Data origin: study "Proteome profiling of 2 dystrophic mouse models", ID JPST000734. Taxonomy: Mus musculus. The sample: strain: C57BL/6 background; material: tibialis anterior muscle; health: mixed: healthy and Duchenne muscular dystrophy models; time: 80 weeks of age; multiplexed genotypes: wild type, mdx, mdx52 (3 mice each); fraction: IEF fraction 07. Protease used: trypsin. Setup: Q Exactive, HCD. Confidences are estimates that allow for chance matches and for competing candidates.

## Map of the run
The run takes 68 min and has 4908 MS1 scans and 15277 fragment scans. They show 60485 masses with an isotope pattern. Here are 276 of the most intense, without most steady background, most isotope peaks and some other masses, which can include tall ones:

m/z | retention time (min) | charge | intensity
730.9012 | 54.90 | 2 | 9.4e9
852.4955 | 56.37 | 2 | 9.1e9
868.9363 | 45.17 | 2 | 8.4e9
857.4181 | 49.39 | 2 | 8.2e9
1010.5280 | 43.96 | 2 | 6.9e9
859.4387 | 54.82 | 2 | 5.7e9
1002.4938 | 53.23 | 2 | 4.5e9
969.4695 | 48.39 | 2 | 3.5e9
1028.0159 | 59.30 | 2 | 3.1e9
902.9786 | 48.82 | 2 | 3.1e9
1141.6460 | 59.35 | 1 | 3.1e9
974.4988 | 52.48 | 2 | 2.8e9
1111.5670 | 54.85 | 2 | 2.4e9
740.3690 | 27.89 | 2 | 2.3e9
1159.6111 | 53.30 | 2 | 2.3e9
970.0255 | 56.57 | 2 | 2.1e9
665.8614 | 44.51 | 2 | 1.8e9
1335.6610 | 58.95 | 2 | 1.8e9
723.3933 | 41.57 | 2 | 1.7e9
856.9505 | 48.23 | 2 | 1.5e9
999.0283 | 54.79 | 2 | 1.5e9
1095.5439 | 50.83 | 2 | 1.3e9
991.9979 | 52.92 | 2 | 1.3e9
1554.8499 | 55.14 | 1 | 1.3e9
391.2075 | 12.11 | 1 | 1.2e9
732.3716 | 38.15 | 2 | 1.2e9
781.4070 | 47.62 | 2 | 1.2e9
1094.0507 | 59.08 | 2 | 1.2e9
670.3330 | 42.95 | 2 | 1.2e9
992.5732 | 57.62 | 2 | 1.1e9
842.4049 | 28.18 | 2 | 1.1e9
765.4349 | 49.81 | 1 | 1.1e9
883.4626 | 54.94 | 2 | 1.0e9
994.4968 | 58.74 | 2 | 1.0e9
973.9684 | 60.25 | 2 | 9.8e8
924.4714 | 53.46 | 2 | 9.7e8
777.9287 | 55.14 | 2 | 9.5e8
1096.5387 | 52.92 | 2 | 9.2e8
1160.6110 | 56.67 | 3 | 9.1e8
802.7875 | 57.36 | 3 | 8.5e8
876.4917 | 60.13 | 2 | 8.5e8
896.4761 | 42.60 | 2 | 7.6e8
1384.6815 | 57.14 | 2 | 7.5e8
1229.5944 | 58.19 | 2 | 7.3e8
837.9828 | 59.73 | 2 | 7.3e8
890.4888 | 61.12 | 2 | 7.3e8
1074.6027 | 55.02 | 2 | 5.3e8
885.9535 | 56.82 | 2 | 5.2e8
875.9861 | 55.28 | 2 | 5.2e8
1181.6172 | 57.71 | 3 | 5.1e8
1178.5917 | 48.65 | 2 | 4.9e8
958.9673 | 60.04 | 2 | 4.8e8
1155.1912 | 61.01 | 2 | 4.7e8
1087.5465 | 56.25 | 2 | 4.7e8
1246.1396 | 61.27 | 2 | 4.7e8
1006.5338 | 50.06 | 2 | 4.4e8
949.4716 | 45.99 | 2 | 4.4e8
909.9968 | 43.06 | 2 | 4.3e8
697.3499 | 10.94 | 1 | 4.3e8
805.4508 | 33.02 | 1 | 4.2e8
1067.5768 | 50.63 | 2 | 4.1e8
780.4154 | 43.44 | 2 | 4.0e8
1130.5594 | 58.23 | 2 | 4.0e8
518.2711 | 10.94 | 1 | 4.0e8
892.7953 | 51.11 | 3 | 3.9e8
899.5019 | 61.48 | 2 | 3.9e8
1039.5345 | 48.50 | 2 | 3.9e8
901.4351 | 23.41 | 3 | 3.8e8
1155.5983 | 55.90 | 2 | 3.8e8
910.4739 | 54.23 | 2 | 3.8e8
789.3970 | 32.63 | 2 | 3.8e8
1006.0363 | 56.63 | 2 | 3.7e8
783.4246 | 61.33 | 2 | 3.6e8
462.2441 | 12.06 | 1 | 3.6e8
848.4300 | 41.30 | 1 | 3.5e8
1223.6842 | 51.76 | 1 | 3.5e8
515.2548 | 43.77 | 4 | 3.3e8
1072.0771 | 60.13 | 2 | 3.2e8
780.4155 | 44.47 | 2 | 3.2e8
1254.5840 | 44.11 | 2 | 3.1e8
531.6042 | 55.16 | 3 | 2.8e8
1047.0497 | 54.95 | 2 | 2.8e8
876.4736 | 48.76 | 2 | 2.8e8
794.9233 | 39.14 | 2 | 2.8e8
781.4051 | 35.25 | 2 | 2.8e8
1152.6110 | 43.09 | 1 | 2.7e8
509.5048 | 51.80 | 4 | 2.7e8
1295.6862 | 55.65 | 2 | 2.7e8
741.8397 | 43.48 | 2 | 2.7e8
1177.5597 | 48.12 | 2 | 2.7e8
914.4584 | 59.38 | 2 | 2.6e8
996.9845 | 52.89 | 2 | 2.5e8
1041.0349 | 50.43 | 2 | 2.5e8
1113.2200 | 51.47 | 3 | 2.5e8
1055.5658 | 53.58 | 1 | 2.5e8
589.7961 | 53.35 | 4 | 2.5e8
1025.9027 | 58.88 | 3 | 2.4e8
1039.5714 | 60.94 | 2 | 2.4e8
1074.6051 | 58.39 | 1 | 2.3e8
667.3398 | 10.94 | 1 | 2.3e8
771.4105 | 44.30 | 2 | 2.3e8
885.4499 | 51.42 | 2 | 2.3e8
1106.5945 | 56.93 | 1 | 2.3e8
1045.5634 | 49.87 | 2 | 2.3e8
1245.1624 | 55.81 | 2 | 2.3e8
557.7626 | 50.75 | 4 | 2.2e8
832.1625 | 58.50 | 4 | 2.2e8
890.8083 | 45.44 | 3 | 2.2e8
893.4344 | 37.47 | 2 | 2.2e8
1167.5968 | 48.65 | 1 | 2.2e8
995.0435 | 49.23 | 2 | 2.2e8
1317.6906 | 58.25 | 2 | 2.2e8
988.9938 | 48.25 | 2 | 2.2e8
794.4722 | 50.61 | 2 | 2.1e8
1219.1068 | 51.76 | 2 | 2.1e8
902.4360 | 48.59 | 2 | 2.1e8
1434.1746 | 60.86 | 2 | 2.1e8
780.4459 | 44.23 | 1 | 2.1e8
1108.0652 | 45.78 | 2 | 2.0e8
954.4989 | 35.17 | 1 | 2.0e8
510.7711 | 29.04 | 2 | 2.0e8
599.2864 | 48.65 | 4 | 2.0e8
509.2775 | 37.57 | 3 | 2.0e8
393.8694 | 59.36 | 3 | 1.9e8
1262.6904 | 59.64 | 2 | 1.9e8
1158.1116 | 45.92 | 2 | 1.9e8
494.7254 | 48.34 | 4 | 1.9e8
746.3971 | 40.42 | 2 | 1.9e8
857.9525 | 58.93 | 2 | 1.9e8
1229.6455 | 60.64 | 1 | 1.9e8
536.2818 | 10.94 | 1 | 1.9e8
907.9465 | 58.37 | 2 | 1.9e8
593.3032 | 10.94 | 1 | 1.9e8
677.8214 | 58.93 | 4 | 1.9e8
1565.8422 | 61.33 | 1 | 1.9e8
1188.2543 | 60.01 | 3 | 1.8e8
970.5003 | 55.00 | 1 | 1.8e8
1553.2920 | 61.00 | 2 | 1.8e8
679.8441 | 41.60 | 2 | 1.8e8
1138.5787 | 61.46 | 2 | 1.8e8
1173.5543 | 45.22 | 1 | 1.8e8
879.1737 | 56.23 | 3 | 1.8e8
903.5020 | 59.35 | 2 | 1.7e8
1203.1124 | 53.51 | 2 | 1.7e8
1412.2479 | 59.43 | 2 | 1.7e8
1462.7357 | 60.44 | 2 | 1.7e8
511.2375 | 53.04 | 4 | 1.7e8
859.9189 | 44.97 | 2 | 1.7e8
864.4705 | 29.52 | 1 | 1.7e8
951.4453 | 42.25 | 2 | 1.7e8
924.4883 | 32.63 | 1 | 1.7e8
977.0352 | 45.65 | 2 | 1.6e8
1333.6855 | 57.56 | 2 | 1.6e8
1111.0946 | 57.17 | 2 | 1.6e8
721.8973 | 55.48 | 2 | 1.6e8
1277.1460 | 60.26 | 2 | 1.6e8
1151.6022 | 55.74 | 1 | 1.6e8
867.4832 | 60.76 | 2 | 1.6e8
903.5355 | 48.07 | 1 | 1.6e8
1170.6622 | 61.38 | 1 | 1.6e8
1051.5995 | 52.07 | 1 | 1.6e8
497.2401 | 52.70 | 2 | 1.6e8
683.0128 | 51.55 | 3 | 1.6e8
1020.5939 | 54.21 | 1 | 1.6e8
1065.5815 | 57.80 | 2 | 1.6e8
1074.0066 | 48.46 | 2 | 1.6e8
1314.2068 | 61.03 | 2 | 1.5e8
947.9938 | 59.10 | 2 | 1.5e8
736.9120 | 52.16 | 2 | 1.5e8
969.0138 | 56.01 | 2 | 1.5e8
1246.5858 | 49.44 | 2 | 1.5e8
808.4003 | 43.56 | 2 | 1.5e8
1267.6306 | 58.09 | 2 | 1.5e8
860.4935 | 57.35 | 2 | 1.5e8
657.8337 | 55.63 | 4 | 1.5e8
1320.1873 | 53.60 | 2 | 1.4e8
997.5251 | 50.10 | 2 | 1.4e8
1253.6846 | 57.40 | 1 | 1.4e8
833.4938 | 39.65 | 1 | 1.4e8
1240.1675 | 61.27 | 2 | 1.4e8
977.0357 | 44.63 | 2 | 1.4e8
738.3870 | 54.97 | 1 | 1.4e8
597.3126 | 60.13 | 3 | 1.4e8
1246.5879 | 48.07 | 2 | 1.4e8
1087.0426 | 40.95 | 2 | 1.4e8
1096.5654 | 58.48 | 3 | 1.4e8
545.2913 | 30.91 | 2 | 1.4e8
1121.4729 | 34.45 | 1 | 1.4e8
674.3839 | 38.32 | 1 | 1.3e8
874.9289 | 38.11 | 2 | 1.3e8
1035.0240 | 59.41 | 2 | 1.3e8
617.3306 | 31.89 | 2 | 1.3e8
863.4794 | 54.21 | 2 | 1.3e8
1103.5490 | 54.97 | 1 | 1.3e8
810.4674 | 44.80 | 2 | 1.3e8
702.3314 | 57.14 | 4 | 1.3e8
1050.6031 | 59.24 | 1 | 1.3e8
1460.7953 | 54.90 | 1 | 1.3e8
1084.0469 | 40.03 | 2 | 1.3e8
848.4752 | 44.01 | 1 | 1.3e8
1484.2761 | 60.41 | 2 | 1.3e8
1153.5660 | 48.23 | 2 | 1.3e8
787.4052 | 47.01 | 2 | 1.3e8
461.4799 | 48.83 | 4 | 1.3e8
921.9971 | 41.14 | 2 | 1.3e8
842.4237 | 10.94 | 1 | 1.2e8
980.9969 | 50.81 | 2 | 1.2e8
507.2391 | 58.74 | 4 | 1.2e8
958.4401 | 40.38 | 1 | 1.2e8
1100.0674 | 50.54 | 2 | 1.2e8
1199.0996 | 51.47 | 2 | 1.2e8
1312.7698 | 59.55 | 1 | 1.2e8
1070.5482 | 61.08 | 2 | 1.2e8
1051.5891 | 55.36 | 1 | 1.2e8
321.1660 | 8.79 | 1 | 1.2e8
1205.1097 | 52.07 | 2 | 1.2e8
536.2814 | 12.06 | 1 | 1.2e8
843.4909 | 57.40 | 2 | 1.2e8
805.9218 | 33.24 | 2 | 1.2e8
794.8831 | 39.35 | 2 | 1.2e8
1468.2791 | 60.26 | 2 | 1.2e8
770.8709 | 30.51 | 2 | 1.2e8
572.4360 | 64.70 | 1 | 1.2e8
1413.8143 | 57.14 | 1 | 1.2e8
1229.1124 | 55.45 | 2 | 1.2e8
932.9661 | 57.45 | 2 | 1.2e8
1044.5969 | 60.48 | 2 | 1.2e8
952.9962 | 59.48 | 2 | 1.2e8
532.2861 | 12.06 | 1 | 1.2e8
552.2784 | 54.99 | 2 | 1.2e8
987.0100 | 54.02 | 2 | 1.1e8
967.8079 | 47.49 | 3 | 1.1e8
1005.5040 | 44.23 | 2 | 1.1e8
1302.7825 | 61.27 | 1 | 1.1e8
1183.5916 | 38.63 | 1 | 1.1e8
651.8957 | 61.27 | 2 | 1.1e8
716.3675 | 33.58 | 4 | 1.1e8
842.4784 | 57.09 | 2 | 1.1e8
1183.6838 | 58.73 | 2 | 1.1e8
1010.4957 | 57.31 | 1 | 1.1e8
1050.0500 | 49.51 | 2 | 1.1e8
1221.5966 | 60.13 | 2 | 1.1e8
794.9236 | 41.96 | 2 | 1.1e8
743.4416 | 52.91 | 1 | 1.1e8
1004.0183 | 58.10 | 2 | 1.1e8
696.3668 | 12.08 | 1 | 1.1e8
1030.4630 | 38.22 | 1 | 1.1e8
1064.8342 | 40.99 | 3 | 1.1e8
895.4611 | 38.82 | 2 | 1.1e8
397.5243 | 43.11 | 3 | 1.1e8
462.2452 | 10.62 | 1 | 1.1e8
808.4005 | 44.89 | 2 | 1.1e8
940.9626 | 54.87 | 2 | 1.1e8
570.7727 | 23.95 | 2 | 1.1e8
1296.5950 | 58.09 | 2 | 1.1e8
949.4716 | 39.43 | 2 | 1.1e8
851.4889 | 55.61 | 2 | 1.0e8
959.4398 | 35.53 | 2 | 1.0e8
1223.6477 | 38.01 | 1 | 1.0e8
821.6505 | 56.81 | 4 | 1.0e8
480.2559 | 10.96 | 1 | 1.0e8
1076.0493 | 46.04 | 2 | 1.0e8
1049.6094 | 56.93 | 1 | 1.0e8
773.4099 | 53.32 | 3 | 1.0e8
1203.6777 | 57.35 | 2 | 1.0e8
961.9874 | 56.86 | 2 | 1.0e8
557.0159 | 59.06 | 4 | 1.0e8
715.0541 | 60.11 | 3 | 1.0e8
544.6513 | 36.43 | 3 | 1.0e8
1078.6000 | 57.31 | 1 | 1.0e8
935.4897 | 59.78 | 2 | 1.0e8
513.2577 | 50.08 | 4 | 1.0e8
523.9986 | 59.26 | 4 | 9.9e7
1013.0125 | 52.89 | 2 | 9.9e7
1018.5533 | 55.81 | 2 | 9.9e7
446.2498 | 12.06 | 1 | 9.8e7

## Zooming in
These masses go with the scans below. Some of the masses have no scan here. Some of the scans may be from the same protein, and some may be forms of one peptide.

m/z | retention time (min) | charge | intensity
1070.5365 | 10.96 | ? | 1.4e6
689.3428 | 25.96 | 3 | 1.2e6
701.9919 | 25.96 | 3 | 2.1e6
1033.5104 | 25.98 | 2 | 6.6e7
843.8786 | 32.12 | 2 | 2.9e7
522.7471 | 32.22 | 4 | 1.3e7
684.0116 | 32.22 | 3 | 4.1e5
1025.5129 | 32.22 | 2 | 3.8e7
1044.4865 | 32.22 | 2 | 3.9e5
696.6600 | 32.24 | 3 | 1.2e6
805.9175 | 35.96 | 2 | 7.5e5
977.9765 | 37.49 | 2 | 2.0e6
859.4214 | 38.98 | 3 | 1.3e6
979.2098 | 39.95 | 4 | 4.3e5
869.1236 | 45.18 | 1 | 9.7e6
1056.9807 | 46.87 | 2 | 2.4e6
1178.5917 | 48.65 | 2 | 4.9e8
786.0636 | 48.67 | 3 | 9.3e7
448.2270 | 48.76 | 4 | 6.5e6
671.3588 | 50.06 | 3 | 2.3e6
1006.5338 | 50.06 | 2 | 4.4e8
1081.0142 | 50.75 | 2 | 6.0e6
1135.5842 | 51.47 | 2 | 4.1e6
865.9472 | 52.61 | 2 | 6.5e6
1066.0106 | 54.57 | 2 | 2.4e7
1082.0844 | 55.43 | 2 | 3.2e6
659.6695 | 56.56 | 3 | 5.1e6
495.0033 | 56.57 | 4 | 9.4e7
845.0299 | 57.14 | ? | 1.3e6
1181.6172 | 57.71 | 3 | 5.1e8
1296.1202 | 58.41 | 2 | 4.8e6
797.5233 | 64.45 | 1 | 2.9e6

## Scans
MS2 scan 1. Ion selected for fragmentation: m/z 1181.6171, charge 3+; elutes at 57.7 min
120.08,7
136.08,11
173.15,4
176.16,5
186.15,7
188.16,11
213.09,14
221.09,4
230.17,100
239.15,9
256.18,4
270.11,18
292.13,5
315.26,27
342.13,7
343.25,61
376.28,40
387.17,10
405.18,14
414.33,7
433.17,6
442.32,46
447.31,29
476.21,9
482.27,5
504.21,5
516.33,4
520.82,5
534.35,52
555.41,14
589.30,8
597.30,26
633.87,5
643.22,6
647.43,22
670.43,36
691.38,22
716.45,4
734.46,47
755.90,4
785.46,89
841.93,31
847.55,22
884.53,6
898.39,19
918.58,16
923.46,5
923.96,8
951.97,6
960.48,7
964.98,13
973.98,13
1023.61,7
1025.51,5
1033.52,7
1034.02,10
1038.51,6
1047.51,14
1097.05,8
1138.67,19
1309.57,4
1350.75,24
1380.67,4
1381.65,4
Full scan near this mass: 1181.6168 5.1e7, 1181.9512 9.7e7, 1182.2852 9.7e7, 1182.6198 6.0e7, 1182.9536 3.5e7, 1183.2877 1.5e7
Fragment matches: 376.28 y1 | 447.31 y2 | 534.35 y3 | 647.43 y4 | 734.46 y5 | 847.55 y6 | 918.58 y7 | 1138.67 y9 | 1350.75 y11 | 343.25 b1 | 442.32 b2 | 555.41 b3 | 670.43 b4 | 785.46 b5 | 884.53 b6 | 520.82 b7²⁺ | 633.87 b9²⁺ | 691.38 b10²⁺ | 755.90 b11²⁺ | 841.93 b13²⁺ | 923.46 b14²⁺ | 973.98 b15²⁺ | 1047.51 b16²⁺ | 1097.05 b17²⁺ | 516.33 y3-H2O | 716.45 y5-H2O | 1023.61 b7-NH3 | 964.98 b15-H2O²⁺ | 1038.51 b16-H2O²⁺ | 315.26 a1 | 414.33 a2 | 213.09 int PD | 221.09 int GY | 256.18 int VR | 270.11 int PDG | 292.13 int GYA | 342.13 int PED | 433.17 int PDGY | 482.27 int VRPE | 504.21 int PDGYA | 643.22 int PEDEGD | 120.08 imm F | 136.08 imm Y | 230.17 cleaved tag | 923.96 b14²⁺ isotope
Rank 1: (+229.16)-LVIDDVRPEDEGDYTFVPDGYALSLSAK(+229.16) [99%]

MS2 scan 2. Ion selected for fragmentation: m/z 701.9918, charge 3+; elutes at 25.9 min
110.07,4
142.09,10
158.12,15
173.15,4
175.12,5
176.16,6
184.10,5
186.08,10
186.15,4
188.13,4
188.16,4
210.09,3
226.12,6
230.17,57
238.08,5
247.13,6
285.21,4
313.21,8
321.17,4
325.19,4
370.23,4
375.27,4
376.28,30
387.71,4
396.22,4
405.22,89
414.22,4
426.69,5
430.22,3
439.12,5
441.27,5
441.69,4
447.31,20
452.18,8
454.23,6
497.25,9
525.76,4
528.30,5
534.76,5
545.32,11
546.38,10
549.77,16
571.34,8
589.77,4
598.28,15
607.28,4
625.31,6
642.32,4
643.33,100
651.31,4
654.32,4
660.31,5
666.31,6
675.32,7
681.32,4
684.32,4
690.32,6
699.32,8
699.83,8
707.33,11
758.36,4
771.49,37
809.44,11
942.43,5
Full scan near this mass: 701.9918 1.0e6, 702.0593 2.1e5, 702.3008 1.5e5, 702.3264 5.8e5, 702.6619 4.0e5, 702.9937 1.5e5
Fragment matches: 376.28 y1 | 447.31 y2 | 546.38 y3 | 771.49 y5 | 549.77 y8²⁺ | 607.28 y9²⁺ | 699.32 y11²⁺ | 707.33 b5 | 454.23 y6-NH3²⁺ | 497.25 y7-H2O²⁺ | 598.28 y9-H2O²⁺ | 690.32 y11-H2O²⁺ | 370.23 b2-CH4SO | 441.27 b3-CH4SO | 528.30 b4-CH4SO | 643.33 b5-CH4SO | 942.43 b8-CH4SO | 325.19 int PQV | 230.17 cleaved tag | 699.83 y11²⁺ isotope
Rank 1: (+229.16)-M(+15.99)GASDPSDSSDPQVAK(+229.16) with a calcium ion in place of two protons (+37.947 Da) (unlocalised) [40%]; or other [60%]

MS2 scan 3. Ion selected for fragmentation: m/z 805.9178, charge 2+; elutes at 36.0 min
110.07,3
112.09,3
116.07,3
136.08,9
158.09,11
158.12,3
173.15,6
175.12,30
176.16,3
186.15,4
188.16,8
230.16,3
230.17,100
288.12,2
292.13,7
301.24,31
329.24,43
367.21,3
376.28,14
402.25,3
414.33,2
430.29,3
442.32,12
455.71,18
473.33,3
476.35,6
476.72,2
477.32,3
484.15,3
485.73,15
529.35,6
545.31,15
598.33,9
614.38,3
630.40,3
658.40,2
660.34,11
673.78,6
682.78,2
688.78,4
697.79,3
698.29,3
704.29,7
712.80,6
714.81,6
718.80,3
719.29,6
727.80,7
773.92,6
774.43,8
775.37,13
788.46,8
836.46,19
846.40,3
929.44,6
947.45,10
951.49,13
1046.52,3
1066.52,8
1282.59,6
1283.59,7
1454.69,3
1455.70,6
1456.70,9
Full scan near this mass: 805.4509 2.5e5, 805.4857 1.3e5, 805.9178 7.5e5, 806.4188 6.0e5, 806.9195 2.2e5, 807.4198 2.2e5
Fragment matches: 175.12 y1 | 402.25 y3 | 836.46 y7 | 951.49 y8 | 1066.52 y9 | 1282.59 y11 | 329.24 b1 | 430.29 b2 | 545.31 b3 | 660.34 b4 | 775.37 b5 | 846.40 b6 | 947.45 b7 | 1046.52 b8 | 158.09 y1-NH3 | 929.44 b7-H2O | 301.24 a1 | 288.12 int DAT | 292.13 int YQ | 112.09 imm R-NH3 | 136.08 imm Y | 230.17 cleaved tag | 1283.59 y11 isotope
Rank 1: (+229.16)-VTDDDATVYQVR [99%]

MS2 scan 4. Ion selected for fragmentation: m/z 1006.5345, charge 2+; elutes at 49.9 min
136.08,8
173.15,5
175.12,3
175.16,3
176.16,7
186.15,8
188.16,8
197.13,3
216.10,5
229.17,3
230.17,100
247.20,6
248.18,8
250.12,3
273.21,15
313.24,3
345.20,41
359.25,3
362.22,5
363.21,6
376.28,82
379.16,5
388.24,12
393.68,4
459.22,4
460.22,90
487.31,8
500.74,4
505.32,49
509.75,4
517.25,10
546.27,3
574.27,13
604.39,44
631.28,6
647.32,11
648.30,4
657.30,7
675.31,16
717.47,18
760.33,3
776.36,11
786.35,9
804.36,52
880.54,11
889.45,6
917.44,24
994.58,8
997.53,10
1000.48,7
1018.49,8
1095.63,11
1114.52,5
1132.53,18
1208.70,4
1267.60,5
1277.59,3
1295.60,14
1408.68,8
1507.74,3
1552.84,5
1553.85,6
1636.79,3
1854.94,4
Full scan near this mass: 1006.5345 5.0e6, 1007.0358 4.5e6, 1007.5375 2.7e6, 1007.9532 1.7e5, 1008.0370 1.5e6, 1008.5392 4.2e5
Fragment matches: 376.28 y1 | 505.32 y2 | 604.39 y3 | 717.47 y4 | 880.54 y5 | 994.58 y6 | 1095.63 y7 | 1208.70 y8 | 1552.84 y12 | 345.20 b1 | 460.22 b2 | 517.25 b3 | 574.27 b4 | 675.31 b5 | 804.36 b6 | 917.44 b7 | 1018.49 b8 | 1132.53 b9 | 1295.60 b10 | 1408.68 b11 | 1507.74 b12 | 1636.79 b13 | 359.25 y1-NH3 | 487.31 y2-H2O | 657.30 b5-H2O | 786.35 b6-H2O | 1000.48 b8-H2O | 1114.52 b9-H2O | 1277.59 b10-H2O | 546.27 a4 | 647.32 a5 | 776.36 a6 | 889.45 a7 | 1267.60 a10 | 997.53 precursor-H2O²⁺ | 216.10 int TN | 379.16 int TNY | 136.08 imm Y | 230.17 cleaved tag | 1553.85 y12 isotope
Rank 1: (+229.16)-DDGGTEITNYIVEK(+229.16) [99%]

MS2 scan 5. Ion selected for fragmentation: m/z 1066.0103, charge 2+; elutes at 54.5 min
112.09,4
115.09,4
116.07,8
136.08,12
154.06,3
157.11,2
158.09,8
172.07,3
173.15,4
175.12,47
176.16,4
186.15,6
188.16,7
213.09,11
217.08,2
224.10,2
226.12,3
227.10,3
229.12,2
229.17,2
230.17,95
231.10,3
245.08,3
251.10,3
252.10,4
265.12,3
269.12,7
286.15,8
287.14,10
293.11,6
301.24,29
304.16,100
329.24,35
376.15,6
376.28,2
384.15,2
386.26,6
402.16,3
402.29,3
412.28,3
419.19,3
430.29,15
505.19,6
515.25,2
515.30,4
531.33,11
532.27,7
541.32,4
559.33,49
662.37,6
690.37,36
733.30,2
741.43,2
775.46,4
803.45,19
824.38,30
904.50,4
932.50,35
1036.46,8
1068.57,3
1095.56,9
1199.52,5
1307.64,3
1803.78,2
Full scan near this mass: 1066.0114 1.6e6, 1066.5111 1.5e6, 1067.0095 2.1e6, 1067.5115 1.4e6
Fragment matches: 175.12 y1 | 304.16 y2 | 419.19 y3 | 532.27 y4 | 824.38 y6 | 1036.46 y8 | 1199.52 y9 | 329.24 b1 | 430.29 b2 | 559.33 b3 | 690.37 b4 | 803.45 b5 | 932.50 b6 | 1095.56 b7 | 1307.64 b9 | 157.11 y1-H2O | 158.09 y1-NH3 | 286.15 y2-H2O | 287.14 y2-NH3 | 402.16 y3-NH3 | 515.25 y4-NH3 | 412.28 b2-H2O | 541.32 b3-H2O | 301.24 a1 | 402.29 a2 | 531.33 a3 | 662.37 a4 | 775.46 a5 | 904.50 a6 | 213.09 int PD | 217.08 int DE-CO | 229.12 int LD | 231.10 int TE | 245.08 int DE | 265.12 int EY-CO | 293.11 int EY | 376.15 int YPD | 505.19 int EYPD | 733.30 int PDYELD | 112.09 imm R-NH3 | 136.08 imm Y | 230.17 cleaved tag
Rank 1: (+229.16)-VTEMLEYPDYELDER [99%]

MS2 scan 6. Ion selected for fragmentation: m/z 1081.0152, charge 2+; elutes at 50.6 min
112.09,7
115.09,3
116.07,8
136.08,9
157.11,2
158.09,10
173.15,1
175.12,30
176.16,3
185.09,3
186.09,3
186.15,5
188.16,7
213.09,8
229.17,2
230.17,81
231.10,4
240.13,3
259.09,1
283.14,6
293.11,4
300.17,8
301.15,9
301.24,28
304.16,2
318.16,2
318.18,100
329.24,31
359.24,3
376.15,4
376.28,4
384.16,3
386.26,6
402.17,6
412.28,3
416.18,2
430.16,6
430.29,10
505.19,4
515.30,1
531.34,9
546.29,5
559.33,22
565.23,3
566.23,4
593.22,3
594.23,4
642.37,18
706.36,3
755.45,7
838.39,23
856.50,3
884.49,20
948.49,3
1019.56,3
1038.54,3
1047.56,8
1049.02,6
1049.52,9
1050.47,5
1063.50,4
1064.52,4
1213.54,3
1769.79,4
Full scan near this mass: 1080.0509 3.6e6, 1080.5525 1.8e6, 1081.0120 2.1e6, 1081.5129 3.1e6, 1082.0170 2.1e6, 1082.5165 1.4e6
Against scan 5, the neutral mass is about 30.01 Da heavier. Shared peaks include scan 5's b1, b2, b3 and y1.
Fragment matches: 175.12 y1 | 318.18 y2 | 546.29 y4 | 838.39 y6 | 1050.47 y8 | 1213.54 y9 | 329.24 b1 | 430.29 b2 | 559.33 b3 | 706.36 b4 | 948.49 b6 | 157.11 y1-H2O | 158.09 y1-NH3 | 300.17 y2-H2O | 301.15 y2-NH3 | 416.18 y3-NH3 | 412.28 b2-H2O | 642.37 b4-CH4SO | 755.45 b5-CH4SO | 884.49 b6-CH4SO | 1047.56 b7-CH4SO | 301.24 a1 | 531.34 a3 | 1049.02 precursor-CH4SO²⁺ | 185.09 int PD-CO | 213.09 int PD | 231.10 int TE | 259.09 int DE(+14.02) | 293.11 int EY | 376.15 int YPD | 505.19 int EYPD | 112.09 imm R-NH3 | 136.08 imm Y | 230.17 cleaved tag | 1049.52 precursor-CH4SO²⁺ isotope
Rank 1: (+229.16)-VTEM(+15.99)LEYPDYELDE(+14.02)R [90%]

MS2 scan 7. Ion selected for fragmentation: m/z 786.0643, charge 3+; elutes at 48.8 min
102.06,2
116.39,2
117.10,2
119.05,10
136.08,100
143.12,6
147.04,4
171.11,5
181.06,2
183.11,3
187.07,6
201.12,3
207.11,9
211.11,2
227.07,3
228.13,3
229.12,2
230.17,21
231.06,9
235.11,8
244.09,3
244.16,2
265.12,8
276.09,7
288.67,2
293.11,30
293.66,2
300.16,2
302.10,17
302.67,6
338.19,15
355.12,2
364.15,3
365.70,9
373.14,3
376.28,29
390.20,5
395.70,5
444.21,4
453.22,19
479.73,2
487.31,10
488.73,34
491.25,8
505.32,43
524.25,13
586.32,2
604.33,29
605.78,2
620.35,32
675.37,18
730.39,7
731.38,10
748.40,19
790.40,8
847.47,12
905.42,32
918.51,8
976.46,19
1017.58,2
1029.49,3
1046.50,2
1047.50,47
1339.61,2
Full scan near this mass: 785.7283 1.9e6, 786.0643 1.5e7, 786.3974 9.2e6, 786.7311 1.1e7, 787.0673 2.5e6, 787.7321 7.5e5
Fragment matches: 376.28 y1 | 505.32 y2 | 620.35 y3 | 748.40 y4 | 847.47 y5 | 918.51 y6 | 1017.58 y7 | 390.20 b1 | 491.25 b2 | 604.33 b3 | 675.37 b4 | 790.40 b5 | 905.42 b6 | 976.46 b7 | 1047.50 b8 | 1339.61 b10 | 487.31 y2-H2O | 244.16 y2-H2O²⁺ | 730.39 y4-H2O | 731.38 y4-NH3 | 365.70 y4-H2O²⁺ | 586.32 b3-H2O | 1029.49 b8-H2O | 143.12 int VA-CO | 171.11 int VA | 187.07 int AD | 201.12 int EV-CO | 207.11 int AY-CO | 211.11 int EV-H2O | 228.13 int VQ | 229.12 int EV | 231.06 int DD | 235.11 int AY | 244.09 int QD | 265.12 int YE-CO | 293.11 int YE | 300.16 int LAD | 302.10 int ADD | 355.12 int QDE-H2O | 364.15 int AYE | 373.14 int QDE | 102.06 imm E | 136.08 imm Y | 230.17 cleaved tag
Rank 1: (+229.16)-C(+57.02)TLADDAAYEVAVQDEK(+229.16) [99%]

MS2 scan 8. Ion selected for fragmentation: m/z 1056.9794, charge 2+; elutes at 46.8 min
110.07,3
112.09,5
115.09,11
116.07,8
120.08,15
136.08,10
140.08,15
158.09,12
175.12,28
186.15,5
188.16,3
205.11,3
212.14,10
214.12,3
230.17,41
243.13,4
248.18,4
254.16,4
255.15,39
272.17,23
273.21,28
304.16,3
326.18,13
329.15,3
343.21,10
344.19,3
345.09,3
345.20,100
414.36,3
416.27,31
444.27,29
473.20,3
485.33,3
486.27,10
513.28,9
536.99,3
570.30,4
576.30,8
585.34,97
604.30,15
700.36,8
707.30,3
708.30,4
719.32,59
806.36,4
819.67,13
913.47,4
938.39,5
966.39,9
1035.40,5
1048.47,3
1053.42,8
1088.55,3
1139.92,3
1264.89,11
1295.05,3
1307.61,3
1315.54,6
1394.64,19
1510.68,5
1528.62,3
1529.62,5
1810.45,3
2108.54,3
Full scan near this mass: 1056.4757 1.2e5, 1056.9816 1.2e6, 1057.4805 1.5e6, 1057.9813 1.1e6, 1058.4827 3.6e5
Fragment matches: 175.12 y1 | 272.17 y2 | 343.21 y3 | 486.27 y4 | 585.34 y5 | 700.36 y6 | 913.47 y8 | 1307.61 y11 | 1394.64 y12 | 345.20 b1 | 444.27 b2 | 604.30 b3 | 719.32 b4 | 806.36 b5 | 966.39 b6 | 1053.42 b7 | 1528.62 b11 | 158.09 y1-NH3 | 254.16 y2-H2O | 255.15 y2-NH3 | 326.18 y3-NH3 | 1035.40 b7-H2O | 416.27 a2 | 576.30 a3 | 938.39 a6 | 1048.47 precursor-NH3²⁺ | 214.12 int NV | 243.13 int VE(+14.02) | 329.15 int NVD | 112.09 imm R-NH3 | 120.08 imm F | 230.17 cleaved tag | 1529.62 b11 isotope
Rank 1: (+229.16)-DVC(+57.02)DSC(+57.02)SFNVDVE(+14.02)APR [90%]

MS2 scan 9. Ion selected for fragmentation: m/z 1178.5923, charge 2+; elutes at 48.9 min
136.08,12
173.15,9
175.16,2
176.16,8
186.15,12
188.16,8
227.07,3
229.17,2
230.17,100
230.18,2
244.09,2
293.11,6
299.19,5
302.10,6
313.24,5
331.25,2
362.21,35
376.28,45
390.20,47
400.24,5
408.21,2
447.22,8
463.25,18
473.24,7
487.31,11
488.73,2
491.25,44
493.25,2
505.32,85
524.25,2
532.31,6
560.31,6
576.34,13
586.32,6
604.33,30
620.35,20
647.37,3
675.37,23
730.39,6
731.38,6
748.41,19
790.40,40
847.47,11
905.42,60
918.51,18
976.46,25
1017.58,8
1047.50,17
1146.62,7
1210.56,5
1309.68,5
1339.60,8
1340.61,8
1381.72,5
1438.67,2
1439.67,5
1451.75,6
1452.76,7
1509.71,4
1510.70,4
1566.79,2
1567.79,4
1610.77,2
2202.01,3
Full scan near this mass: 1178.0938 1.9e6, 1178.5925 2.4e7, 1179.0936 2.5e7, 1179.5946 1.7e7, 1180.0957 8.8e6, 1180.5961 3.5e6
The same neutral mass as scan 7, in a different charge state and at about the same time. The peaks in common include scan 7's b10, y1, y2, y3, y4, y5, y6 and y7.
Fragment matches: 376.28 y1 | 505.32 y2 | 620.35 y3 | 748.41 y4 | 847.47 y5 | 918.51 y6 | 1017.58 y7 | 1146.62 y8 | 1309.68 y9 | 1451.75 y11 | 1566.79 y12 | 390.20 b1 | 491.25 b2 | 604.33 b3 | 675.37 b4 | 790.40 b5 | 905.42 b6 | 976.46 b7 | 1047.50 b8 | 1210.56 b9 | 1339.60 b10 | 1438.67 b11 | 1509.71 b12 | 487.31 y2-H2O | 730.39 y4-H2O | 731.38 y4-NH3 | 473.24 b2-H2O | 586.32 b3-H2O | 362.21 a1 | 463.25 a2 | 576.34 a3 | 647.37 a4 | 244.09 int QD | 293.11 int YE | 302.10 int ADD | 136.08 imm Y | 230.17 cleaved tag | 1340.61 b10 isotope | 1452.76 y11 isotope | 1510.70 b12 isotope | 1567.79 y12 isotope
Rank 1: (+229.16)-C(+57.02)TLADDAAYEVAVQDEK(+229.16) [99%]

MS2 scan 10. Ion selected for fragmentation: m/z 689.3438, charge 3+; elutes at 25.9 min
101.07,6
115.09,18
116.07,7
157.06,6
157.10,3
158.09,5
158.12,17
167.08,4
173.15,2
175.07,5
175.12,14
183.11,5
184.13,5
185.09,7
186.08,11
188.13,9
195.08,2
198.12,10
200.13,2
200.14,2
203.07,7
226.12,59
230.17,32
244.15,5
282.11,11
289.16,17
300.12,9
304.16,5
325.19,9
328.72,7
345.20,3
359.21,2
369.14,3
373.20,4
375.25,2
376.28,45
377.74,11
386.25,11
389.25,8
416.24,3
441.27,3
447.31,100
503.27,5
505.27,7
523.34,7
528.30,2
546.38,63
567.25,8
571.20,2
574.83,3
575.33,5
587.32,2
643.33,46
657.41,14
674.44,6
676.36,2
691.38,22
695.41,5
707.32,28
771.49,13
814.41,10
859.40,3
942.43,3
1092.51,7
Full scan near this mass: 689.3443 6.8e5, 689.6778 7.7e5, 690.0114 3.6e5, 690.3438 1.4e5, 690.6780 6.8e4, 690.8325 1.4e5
Fragment matches: 376.28 y1 | 447.31 y2 | 546.38 y3 | 674.44 y4 | 771.49 y5 | 386.25 y5²⁺ | 505.27 b3 | 707.32 b5 | 657.41 y4-NH3 | 377.74 y5-NH3²⁺ | 441.27 b3-CH4SO | 528.30 b4-CH4SO | 643.33 b5-CH4SO | 942.43 b8-CH4SO | 282.11 int SDP-H2O | 300.12 int SDP | 325.19 int PQV | 101.07 imm Q | 230.17 cleaved tag
Rank 1: (+229.16)-M(+15.99)GASDPSDSSDPQVAK(+229.16) [90%]

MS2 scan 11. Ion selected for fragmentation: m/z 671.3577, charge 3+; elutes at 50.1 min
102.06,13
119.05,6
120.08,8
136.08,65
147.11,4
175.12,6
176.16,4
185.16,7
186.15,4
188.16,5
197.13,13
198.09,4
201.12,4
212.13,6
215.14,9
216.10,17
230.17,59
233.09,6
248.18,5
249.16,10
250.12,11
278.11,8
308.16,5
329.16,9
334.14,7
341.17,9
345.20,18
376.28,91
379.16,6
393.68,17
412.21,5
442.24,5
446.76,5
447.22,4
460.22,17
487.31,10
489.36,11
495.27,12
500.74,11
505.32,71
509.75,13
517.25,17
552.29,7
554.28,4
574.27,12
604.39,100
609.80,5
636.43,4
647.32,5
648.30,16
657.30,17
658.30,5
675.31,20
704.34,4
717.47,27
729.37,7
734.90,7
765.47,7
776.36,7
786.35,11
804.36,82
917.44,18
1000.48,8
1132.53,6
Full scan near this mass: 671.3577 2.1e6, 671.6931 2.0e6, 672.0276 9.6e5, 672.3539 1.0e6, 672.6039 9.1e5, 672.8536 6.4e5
The same neutral mass as scan 4, at another charge and at about the same time. The peaks in common include that scan's b5, b6, b7, b9, y1, y2, y3 and y4.
Fragment matches: 376.28 y1 | 505.32 y2 | 604.39 y3 | 717.47 y4 | 345.20 b1 | 460.22 b2 | 517.25 b3 | 574.27 b4 | 675.31 b5 | 804.36 b6 | 917.44 b7 | 1132.53 b9 | 487.31 y2-H2O | 657.30 b5-H2O | 786.35 b6-H2O | 1000.48 b8-H2O | 647.32 a5 | 776.36 a6 | 197.13 int IT-H2O | 198.09 int TN-H2O | 215.14 int IT | 216.10 int TN | 250.12 int NY-CO | 278.11 int NY | 379.16 int TNY | 102.06 imm E | 136.08 imm Y | 230.17 cleaved tag
Rank 1: (+229.16)-DDGGTEITNYIVEK(+229.16) [99%]

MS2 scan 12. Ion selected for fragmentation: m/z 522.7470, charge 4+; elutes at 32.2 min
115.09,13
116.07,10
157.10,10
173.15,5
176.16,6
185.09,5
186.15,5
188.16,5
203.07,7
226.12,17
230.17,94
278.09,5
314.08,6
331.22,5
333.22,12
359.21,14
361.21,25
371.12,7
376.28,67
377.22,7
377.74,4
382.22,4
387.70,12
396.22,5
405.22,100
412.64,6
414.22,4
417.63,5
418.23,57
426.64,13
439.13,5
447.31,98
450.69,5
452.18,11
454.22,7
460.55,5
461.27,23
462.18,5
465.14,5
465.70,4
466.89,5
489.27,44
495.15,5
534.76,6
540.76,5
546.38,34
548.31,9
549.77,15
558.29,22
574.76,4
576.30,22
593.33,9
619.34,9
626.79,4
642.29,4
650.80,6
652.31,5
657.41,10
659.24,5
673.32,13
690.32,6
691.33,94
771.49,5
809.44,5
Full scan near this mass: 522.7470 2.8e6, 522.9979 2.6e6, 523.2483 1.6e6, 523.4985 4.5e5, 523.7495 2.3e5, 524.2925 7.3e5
Against scan 10, the neutral mass is about 21.95 Da heavier. The peaks in common include scan 10's y1, y2, y3 and y5.
Fragment matches: 376.28 y1 | 447.31 y2 | 546.38 y3 | 771.49 y5 | 549.77 y8²⁺ | 650.80 y10²⁺ | 361.21 b1 | 418.23 b2 | 489.27 b3 | 576.30 b4 | 691.33 b5 | 657.41 y4-NH3 | 377.74 y5-NH3²⁺ | 454.22 y6-NH3²⁺ | 540.76 y8-H2O²⁺ | 642.29 y10-NH3²⁺ | 690.32 y11-H2O²⁺ | 558.29 b4-H2O | 673.32 b5-H2O | 333.22 a1 | 461.27 a3 | 548.31 a4 | 157.10 int PS-CO | 185.09 int PS | 203.07 int SD | 226.12 int PQ | 230.17 cleaved tag
Rank 1: (+229.16)-MGASDPSDSSDPQVAK(+229.16) with a calcium ion in place of two protons (+37.947 Da); the site is not settled [90%]

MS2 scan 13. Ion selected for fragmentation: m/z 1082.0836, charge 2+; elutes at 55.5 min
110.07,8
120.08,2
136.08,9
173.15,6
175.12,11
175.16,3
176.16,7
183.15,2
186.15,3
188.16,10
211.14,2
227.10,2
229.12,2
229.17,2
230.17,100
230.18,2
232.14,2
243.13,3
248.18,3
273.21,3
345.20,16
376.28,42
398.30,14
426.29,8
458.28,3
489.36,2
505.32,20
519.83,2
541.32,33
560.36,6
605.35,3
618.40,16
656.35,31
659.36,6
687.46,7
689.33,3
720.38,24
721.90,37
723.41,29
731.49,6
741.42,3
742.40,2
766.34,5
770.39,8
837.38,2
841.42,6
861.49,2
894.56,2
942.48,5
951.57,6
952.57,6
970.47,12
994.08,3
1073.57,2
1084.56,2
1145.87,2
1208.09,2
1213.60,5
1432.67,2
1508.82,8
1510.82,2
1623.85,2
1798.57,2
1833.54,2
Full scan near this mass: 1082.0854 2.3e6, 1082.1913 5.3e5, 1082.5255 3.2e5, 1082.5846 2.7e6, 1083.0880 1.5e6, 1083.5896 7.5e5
Fragment matches: 376.28 y1 | 505.32 y2 | 618.40 y3 | 731.49 y4 | 951.57 y6 | 426.29 b2 | 541.32 b3 | 656.35 b4 | 770.39 b6 | 841.42 b7 | 970.47 b8 | 1432.67 b12 | 398.30 a2 | 742.40 a6 | 942.48 a8 | 1073.57 precursor-NH3²⁺ | 136.08 imm Y | 230.17 cleaved tag | 952.57 y6 isotope
Rank 1: (+229.16)-PVDDGGAEIEGYILEK(+229.16) [99%]

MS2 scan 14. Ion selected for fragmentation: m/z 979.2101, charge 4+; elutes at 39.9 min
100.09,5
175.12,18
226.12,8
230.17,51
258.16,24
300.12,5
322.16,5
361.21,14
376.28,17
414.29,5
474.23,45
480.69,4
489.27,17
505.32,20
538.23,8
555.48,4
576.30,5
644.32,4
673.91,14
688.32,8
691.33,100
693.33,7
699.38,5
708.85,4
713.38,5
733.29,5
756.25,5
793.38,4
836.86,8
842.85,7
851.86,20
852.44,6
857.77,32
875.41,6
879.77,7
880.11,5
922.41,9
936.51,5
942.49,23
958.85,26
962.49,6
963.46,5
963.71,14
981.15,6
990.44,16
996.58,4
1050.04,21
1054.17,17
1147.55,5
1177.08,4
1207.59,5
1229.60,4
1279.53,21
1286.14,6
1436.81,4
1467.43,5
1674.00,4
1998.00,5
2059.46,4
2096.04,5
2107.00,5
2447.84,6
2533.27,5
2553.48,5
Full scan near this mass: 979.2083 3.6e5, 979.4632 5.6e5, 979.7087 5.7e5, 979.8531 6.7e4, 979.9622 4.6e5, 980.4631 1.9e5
Against scan 12, this peptide measures about 1825.85 Da heavier. Shared peaks include that scan's b1, b3, b4 and b5.
Fragment matches: 175.12 y1 | 322.16 y2 | 538.23 y4 | 361.21 b1 | 489.27 b3 | 576.30 b4 | 691.33 b5 | 875.41 b7 | 990.44 b8 | 1279.53 b11 | 258.16 y2-CH4SO | 474.23 y4-CH4SO | 688.32 y6-CH4SO | 1147.55 y17-NH3²⁺ | 300.12 int SDP | 230.17 cleaved tag
Rank 1: (+229.16)-MGASDPSDSSDPQVAK(+229.16)EREEEPVFDVDSEM(+15.99)R [90%]

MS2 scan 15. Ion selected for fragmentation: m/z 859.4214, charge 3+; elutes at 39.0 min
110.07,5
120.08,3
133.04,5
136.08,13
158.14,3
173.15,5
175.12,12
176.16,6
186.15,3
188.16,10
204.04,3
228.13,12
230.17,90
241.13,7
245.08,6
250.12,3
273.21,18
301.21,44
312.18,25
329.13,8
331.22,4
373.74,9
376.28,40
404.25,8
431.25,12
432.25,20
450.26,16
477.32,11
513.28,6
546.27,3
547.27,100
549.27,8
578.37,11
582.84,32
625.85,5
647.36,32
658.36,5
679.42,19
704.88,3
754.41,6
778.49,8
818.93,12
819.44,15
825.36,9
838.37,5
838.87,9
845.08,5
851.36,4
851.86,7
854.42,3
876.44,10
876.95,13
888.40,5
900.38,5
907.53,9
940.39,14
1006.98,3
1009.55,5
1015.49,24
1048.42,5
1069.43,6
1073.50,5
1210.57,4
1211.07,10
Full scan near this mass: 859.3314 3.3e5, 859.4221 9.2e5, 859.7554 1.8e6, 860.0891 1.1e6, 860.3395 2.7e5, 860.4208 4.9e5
Fragment matches: 376.28 y1 | 477.32 y2 | 578.37 y3 | 679.42 y4 | 778.49 y5 | 907.53 y6 | 582.84 y8²⁺ | 647.36 y9²⁺ | 704.88 y10²⁺ | 754.41 y11²⁺ | 818.93 y12²⁺ | 876.44 y13²⁺ | 1015.49 y15²⁺ | 301.21 b1 | 432.25 b2 | 547.27 b3 | 825.36 b5 | 940.39 b6 | 1069.43 b7 | 1006.98 y15-NH3²⁺ | 273.21 a1 | 404.25 a2 | 245.08 int DE | 136.08 imm Y | 230.17 cleaved tag | 819.44 y12²⁺ isotope | 876.95 y13²⁺ isotope
Rank 1: (+229.16)-AMN(+0.98)YDDEVDETREVTTTK(+229.16) [99%]

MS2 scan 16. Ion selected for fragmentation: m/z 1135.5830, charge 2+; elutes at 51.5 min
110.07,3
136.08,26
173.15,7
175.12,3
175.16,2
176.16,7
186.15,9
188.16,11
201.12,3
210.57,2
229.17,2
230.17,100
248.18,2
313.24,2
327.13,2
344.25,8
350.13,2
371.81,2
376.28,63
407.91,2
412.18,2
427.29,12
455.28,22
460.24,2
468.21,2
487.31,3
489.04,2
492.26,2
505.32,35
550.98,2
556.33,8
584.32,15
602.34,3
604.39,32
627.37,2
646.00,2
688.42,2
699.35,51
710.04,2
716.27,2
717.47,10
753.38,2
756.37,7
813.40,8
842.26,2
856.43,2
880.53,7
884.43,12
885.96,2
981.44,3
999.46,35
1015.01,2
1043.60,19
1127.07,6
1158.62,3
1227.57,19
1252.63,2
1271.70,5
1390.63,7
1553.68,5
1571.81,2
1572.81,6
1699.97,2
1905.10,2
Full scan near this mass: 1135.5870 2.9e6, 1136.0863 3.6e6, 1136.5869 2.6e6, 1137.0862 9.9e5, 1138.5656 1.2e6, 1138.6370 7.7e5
Fragment matches: 376.28 y1 | 505.32 y2 | 604.39 y3 | 717.47 y4 | 880.53 y5 | 1043.60 y6 | 1158.62 y7 | 1271.70 y8 | 1571.81 y12 | 455.28 b2 | 584.32 b3 | 699.35 b4 | 756.37 b5 | 813.40 b6 | 884.43 b7 | 999.46 b8 | 1227.57 b10 | 1390.63 b11 | 1553.68 b12 | 487.31 y2-H2O | 981.44 b8-H2O | 427.29 a2 | 556.33 a3 | 1127.07 precursor-NH3²⁺ | 327.13 int YY | 136.08 imm Y | 230.17 cleaved tag
Rank 1: (+229.16)-PQEDGGADIDYYIVEK(+229.16) [99%]

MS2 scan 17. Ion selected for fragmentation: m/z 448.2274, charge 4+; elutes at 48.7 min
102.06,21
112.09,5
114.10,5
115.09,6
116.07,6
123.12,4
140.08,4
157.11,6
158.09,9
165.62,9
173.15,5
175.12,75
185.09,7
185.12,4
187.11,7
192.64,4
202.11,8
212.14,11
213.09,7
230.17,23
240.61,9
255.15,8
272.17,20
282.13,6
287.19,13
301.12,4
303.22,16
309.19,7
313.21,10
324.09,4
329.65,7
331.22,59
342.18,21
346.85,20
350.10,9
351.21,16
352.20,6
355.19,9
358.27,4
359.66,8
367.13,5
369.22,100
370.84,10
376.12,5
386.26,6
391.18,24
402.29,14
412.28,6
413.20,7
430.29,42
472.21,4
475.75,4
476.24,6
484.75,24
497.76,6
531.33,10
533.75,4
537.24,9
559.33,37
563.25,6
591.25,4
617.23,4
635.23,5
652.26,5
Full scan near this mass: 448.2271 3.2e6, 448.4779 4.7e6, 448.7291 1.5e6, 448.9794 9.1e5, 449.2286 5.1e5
Fragment matches: 175.12 y1 | 272.17 y2 | 369.22 y3 | 185.12 y3²⁺ | 331.22 b1 | 430.29 b2 | 559.33 b3 | 157.11 y1-H2O | 158.09 y1-NH3 | 255.15 y2-NH3 | 351.21 y3-H2O | 352.20 y3-NH3 | 412.28 b2-H2O | 303.22 a1 | 402.29 a2 | 531.33 a3 | 185.09 int PD-CO | 213.09 int PD | 324.09 int VAD(+37.95) | 350.10 int D(+37.95)VP | 102.06 imm E | 112.09 imm R-NH3 | 230.17 cleaved tag
Rank 1: (+229.16)-TVELDVADVPDPPR with a calcium ion in place of two protons (+37.947 Da) (unlocalised) [40%]; or other [60%]

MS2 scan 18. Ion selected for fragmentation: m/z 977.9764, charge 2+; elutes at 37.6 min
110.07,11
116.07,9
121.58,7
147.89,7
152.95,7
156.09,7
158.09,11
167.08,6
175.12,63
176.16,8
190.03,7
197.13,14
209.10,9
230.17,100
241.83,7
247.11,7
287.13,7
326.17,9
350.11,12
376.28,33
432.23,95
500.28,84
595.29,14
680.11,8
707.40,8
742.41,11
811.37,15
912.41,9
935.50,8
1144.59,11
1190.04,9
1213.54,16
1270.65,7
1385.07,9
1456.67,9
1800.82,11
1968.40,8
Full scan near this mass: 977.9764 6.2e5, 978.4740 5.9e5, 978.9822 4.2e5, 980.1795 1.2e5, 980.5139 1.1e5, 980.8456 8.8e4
Fragment matches: 175.12 y1 | 500.28 y4 | 742.41 y6 | 1144.59 y10 | 432.23 b2 | 595.29 b3 | 811.37 b5 | 912.41 b6 | 1213.54 b9 | 158.09 y1-NH3 | 287.13 y2-NH3 | 197.13 int PV | 326.17 int EPV | 230.17 cleaved tag
Rank 1: (+229.16)-SDYSETTAEIEPVER [99%]

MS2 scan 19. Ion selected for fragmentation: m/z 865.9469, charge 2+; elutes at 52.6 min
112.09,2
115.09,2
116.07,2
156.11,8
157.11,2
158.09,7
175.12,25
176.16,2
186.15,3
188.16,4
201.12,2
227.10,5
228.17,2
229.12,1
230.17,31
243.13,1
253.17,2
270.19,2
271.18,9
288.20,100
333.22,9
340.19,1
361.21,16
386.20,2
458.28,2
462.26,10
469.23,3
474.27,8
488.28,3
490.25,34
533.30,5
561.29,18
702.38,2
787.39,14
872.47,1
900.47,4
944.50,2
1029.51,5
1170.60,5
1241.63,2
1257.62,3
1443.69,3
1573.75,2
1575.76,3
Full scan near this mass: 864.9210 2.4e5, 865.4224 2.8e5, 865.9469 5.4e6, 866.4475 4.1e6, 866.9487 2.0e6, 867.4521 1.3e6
Fragment matches: 175.12 y1 | 288.20 y2 | 474.27 y4 | 702.38 y6 | 944.50 y8 | 1170.60 y10 | 1241.63 y11 | 361.21 b1 | 490.25 b2 | 561.29 b3 | 787.39 b5 | 900.47 b6 | 1029.51 b7 | 1257.62 b9 | 1443.69 b11 | 157.11 y1-H2O | 158.09 y1-NH3 | 270.19 y2-H2O | 271.18 y2-NH3 | 386.20 y3-NH3 | 333.22 a1 | 462.26 a2 | 533.30 a3 | 872.47 a6 | 201.12 int LD-CO | 227.10 int PE | 229.12 int LD | 243.13 int EI | 340.19 int PEI | 469.23 int PEIE | 112.09 imm R-NH3 | 230.17 cleaved tag
Rank 1: (+229.16)-MEAPEIELDADLR [99%]

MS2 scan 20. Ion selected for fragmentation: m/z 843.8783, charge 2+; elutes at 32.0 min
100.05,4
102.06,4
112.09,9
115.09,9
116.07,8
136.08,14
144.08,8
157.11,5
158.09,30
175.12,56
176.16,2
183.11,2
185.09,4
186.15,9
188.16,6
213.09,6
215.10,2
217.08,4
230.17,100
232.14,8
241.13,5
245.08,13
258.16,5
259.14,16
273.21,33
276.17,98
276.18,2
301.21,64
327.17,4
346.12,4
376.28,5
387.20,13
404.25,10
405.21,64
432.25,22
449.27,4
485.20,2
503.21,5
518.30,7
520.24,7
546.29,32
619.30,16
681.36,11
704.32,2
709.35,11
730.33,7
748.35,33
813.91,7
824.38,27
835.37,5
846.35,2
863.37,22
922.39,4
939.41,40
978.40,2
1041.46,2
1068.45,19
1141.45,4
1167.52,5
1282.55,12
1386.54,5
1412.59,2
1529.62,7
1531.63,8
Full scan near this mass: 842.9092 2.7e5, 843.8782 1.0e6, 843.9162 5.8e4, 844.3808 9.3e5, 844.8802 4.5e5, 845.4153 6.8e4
Fragment matches: 175.12 y1 | 276.17 y2 | 405.21 y3 | 520.24 y4 | 619.30 y5 | 748.35 y6 | 863.37 y7 | 978.40 y8 | 1141.45 y9 | 1386.54 y11 | 301.21 b1 | 432.25 b2 | 546.29 b3 | 709.35 b4 | 824.38 b5 | 939.41 b6 | 1068.45 b7 | 1167.52 b8 | 1282.55 b9 | 157.11 y1-H2O | 158.09 y1-NH3 | 258.16 y2-H2O | 259.14 y2-NH3 | 387.20 y3-H2O | 503.21 y4-NH3 | 730.33 y6-H2O | 846.35 y7-NH3 | 922.39 b6-NH3 | 273.21 a1 | 404.25 a2 | 518.30 a3 | 681.36 a4 | 835.37 precursor-NH3²⁺ | 215.10 int VD | 217.08 int DE-CO | 245.08 int DE | 346.12 int DET | 102.06 imm E | 112.09 imm R-NH3 | 136.08 imm Y | 230.17 cleaved tag
Rank 1: (+229.16)-AMNYDDEVDETR [99%]

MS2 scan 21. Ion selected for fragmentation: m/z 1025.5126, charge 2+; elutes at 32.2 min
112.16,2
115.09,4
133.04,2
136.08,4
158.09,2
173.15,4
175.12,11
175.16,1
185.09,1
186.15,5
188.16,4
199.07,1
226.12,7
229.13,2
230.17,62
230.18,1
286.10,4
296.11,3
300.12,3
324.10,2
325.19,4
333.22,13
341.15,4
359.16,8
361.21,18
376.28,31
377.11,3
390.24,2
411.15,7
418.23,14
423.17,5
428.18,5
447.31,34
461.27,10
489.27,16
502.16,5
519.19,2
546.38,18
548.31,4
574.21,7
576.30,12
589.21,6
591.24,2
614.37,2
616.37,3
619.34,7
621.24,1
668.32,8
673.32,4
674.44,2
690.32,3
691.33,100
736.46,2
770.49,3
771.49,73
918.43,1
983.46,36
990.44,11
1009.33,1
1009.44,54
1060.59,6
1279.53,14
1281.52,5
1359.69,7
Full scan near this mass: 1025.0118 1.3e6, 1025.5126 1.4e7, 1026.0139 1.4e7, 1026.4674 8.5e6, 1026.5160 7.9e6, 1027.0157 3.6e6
Against scan 10, this peptide measures about 16.00 Da lighter. Recurring here: scan 10's y1, y2, y3, y4 and y5. Moved by the same mass: that scan's b3 to 489.27, b5 to 691.33.
Fragment matches: 376.28 y1 | 447.31 y2 | 546.38 y3 | 674.44 y4 | 771.49 y5 | 1060.59 y8 | 1359.69 y11 | 361.21 b1 | 418.23 b2 | 489.27 b3 | 576.30 b4 | 691.33 b5 | 990.44 b8 | 1279.53 b11 | 673.32 b5-H2O | 333.22 a1 | 390.24 a2 | 461.27 a3 | 548.31 a4 | 185.09 int PS | 226.12 int PQ | 300.12 int SDP | 325.19 int PQV | 341.15 int DPQ | 428.18 int SDPQ | 589.21 int PSDSSD | 230.17 cleaved tag
Rank 1: (+229.16)-MGASDPSDSSDPQVAK(+229.16) [99%]

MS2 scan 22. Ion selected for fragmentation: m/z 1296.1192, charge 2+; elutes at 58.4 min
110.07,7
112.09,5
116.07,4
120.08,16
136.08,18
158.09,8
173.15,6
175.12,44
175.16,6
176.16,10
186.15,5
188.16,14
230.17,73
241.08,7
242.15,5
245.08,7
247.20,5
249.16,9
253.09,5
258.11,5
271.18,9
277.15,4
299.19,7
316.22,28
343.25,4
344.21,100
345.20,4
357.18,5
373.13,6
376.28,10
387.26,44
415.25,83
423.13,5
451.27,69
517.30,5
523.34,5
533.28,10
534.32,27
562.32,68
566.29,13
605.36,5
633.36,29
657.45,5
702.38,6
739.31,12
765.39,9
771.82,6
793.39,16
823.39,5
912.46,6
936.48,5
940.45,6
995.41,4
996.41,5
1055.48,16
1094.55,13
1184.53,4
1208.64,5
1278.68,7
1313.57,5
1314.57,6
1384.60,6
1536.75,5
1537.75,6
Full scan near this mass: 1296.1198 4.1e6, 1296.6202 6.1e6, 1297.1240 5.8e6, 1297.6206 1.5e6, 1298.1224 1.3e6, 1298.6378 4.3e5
Fragment matches: 175.12 y1 | 451.27 y3 | 566.29 y4 | 823.39 y6 | 936.48 y7 | 1094.55 y9 | 1278.68 y11 | 1536.75 y13 | 344.21 b1 | 415.25 b2 | 562.32 b3 | 633.36 b4 | 793.39 b5 | 940.45 b6 | 1055.48 b7 | 1184.53 b8 | 1313.57 b9 | 1384.60 b10 | 158.09 y1-NH3 | 271.18 y2-NH3 | 316.22 a1 | 387.26 a2 | 534.32 a3 | 605.36 a4 | 765.39 a5 | 912.46 a6 | 242.15 int IQ | 245.08 int DE | 249.16 int YL-CO | 258.11 int QE | 277.15 int YL | 373.13 int QED | 423.13 int C(+57.02)FD | 112.09 imm R-NH3 | 120.08 imm F | 136.08 imm Y | 230.17 cleaved tag | 1314.57 b9 isotope | 1537.75 y13 isotope
Rank 1: (+229.16)-NAFAC(+57.02)FDEEAIGTIQEDYLR [99%]

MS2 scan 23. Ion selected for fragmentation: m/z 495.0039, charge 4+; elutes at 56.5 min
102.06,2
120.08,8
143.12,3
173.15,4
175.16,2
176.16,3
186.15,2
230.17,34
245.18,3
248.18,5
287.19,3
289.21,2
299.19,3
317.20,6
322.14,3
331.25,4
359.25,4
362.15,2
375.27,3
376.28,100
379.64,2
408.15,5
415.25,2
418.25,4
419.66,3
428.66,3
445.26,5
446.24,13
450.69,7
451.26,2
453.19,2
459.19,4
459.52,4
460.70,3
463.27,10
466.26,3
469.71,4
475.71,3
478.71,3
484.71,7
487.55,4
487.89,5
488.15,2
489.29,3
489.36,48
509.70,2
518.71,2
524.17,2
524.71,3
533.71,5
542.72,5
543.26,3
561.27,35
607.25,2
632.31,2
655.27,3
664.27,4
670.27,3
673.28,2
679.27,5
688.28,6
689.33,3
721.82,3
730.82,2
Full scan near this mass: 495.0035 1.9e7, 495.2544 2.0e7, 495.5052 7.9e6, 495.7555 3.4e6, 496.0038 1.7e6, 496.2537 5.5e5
Fragment matches: 376.28 y1 | 489.36 y2 | 245.18 y2²⁺ | 317.20 b1 | 446.24 b2 | 561.27 b3 | 632.31 b4 | 689.33 b5 | 359.25 y1-NH3 | 543.26 b3-H2O | 289.21 a1 | 418.25 a2 | 102.06 imm E | 120.08 imm F | 230.17 cleaved tag
Rank 1: (+229.16)-SEDAGELDFSGLLK(+229.16) and a calcium ion in place of two protons (+37.947 Da), position not fixed by the fragments [90%]

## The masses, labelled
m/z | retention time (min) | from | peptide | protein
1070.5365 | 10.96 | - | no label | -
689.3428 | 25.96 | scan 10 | (+229.16)-M(+15.99)GASDPSDSSDPQVAK(+229.16) | Ttn
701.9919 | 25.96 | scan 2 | (+229.16)-M(+15.99)GASDPSDSSDPQVAK(+229.16) with a calcium ion in place of two protons (+37.947 Da) (unlocalised) (only a guess) | Ttn, if the peptide is right
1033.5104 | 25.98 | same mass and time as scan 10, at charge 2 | (+229.16)-M(+15.99)GASDPSDSSDPQVAK(+229.16) | Ttn
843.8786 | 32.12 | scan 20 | (+229.16)-AMNYDDEVDETR | Ttn
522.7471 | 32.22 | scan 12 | (+229.16)-MGASDPSDSSDPQVAK(+229.16) and a calcium ion in place of two protons (+37.947 Da), position not fixed by the fragments | Ttn
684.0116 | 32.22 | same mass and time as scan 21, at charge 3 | (+229.16)-MGASDPSDSSDPQVAK(+229.16) | Ttn
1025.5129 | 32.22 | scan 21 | (+229.16)-MGASDPSDSSDPQVAK(+229.16) | Ttn
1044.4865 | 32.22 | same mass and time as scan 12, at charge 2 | (+229.16)-MGASDPSDSSDPQVAK(+229.16) with a calcium ion in place of two protons (+37.947 Da) (unlocalised) | Ttn
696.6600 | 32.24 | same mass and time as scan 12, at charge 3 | (+229.16)-MGASDPSDSSDPQVAK(+229.16) with a calcium ion in place of two protons (+37.947 Da); the site is not settled | Ttn
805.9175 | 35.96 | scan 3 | (+229.16)-VTDDDATVYQVR | Ttn
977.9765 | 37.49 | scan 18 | (+229.16)-SDYSETTAEIEPVER | Ttn
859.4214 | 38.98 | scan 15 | (+229.16)-AMN(+0.98)YDDEVDETREVTTTK(+229.16) | Ttn
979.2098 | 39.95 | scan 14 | (+229.16)-MGASDPSDSSDPQVAK(+229.16)EREEEPVFDVDSEM(+15.99)R | Ttn
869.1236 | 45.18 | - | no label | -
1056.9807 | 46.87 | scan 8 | (+229.16)-DVC(+57.02)DSC(+57.02)SFNVDVE(+14.02)APR | Mybpc2
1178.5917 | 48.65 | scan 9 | (+229.16)-C(+57.02)TLADDAAYEVAVQDEK(+229.16) | Mybpc2
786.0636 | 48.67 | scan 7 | (+229.16)-C(+57.02)TLADDAAYEVAVQDEK(+229.16) | Mybpc2
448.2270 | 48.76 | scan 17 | (+229.16)-TVELDVADVPDPPR with a calcium ion in place of two protons (+37.947 Da) (unlocalised) (only a guess) | Ttn, if the peptide is right
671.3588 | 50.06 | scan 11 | (+229.16)-DDGGTEITNYIVEK(+229.16) | Ttn
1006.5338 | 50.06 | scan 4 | (+229.16)-DDGGTEITNYIVEK(+229.16) | Ttn
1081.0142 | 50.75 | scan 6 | (+229.16)-VTEM(+15.99)LEYPDYELDE(+14.02)R | Ttn
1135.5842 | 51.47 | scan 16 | (+229.16)-PQEDGGADIDYYIVEK(+229.16) | Ttn
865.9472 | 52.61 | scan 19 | (+229.16)-MEAPEIELDADLR | Ttn
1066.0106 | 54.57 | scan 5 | (+229.16)-VTEMLEYPDYELDER | Ttn
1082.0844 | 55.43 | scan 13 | (+229.16)-PVDDGGAEIEGYILEK(+229.16) | Ttn
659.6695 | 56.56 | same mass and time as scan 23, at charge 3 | (+229.16)-SEDAGELDFSGLLK(+229.16) plus a calcium ion in place of two protons (+37.947 Da), site not determined | Mybpc2
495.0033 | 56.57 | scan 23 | (+229.16)-SEDAGELDFSGLLK(+229.16) plus a calcium ion in place of two protons (+37.947 Da), site not determined | Mybpc2
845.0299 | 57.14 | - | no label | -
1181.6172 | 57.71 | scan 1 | (+229.16)-LVIDDVRPEDEGDYTFVPDGYALSLSAK(+229.16) | Mybpc2
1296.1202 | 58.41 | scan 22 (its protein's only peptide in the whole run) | (+229.16)-NAFAC(+57.02)FDEEAIGTIQEDYLR | Myl12a (rests on one peptide)
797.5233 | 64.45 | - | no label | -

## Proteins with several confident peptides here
- Scans 1, 7, 8, 9 and 23: 4 peptides of Myosin-binding protein C, fast-type (Mybpc2, Q5XKE0). These scans cover residues 138-153, 172-185, 313-329 and 490-517 of its 1136 residues.
- Scans 3, 4, 5, 6, 10, 11, 12, 13, 14, 15, 16, 18, 19, 20 and 21: 11 peptides of Titin (Ttn, A2ASS6). These scans cover residues 26714-26729, 26891-26903, 27696-27711, 27952-27982, 30556-30569, 31215-31229, 31916-31930, 32781-32792 and 33010-33027 of its 35213 residues. Scans 2 and 17 may belong here too.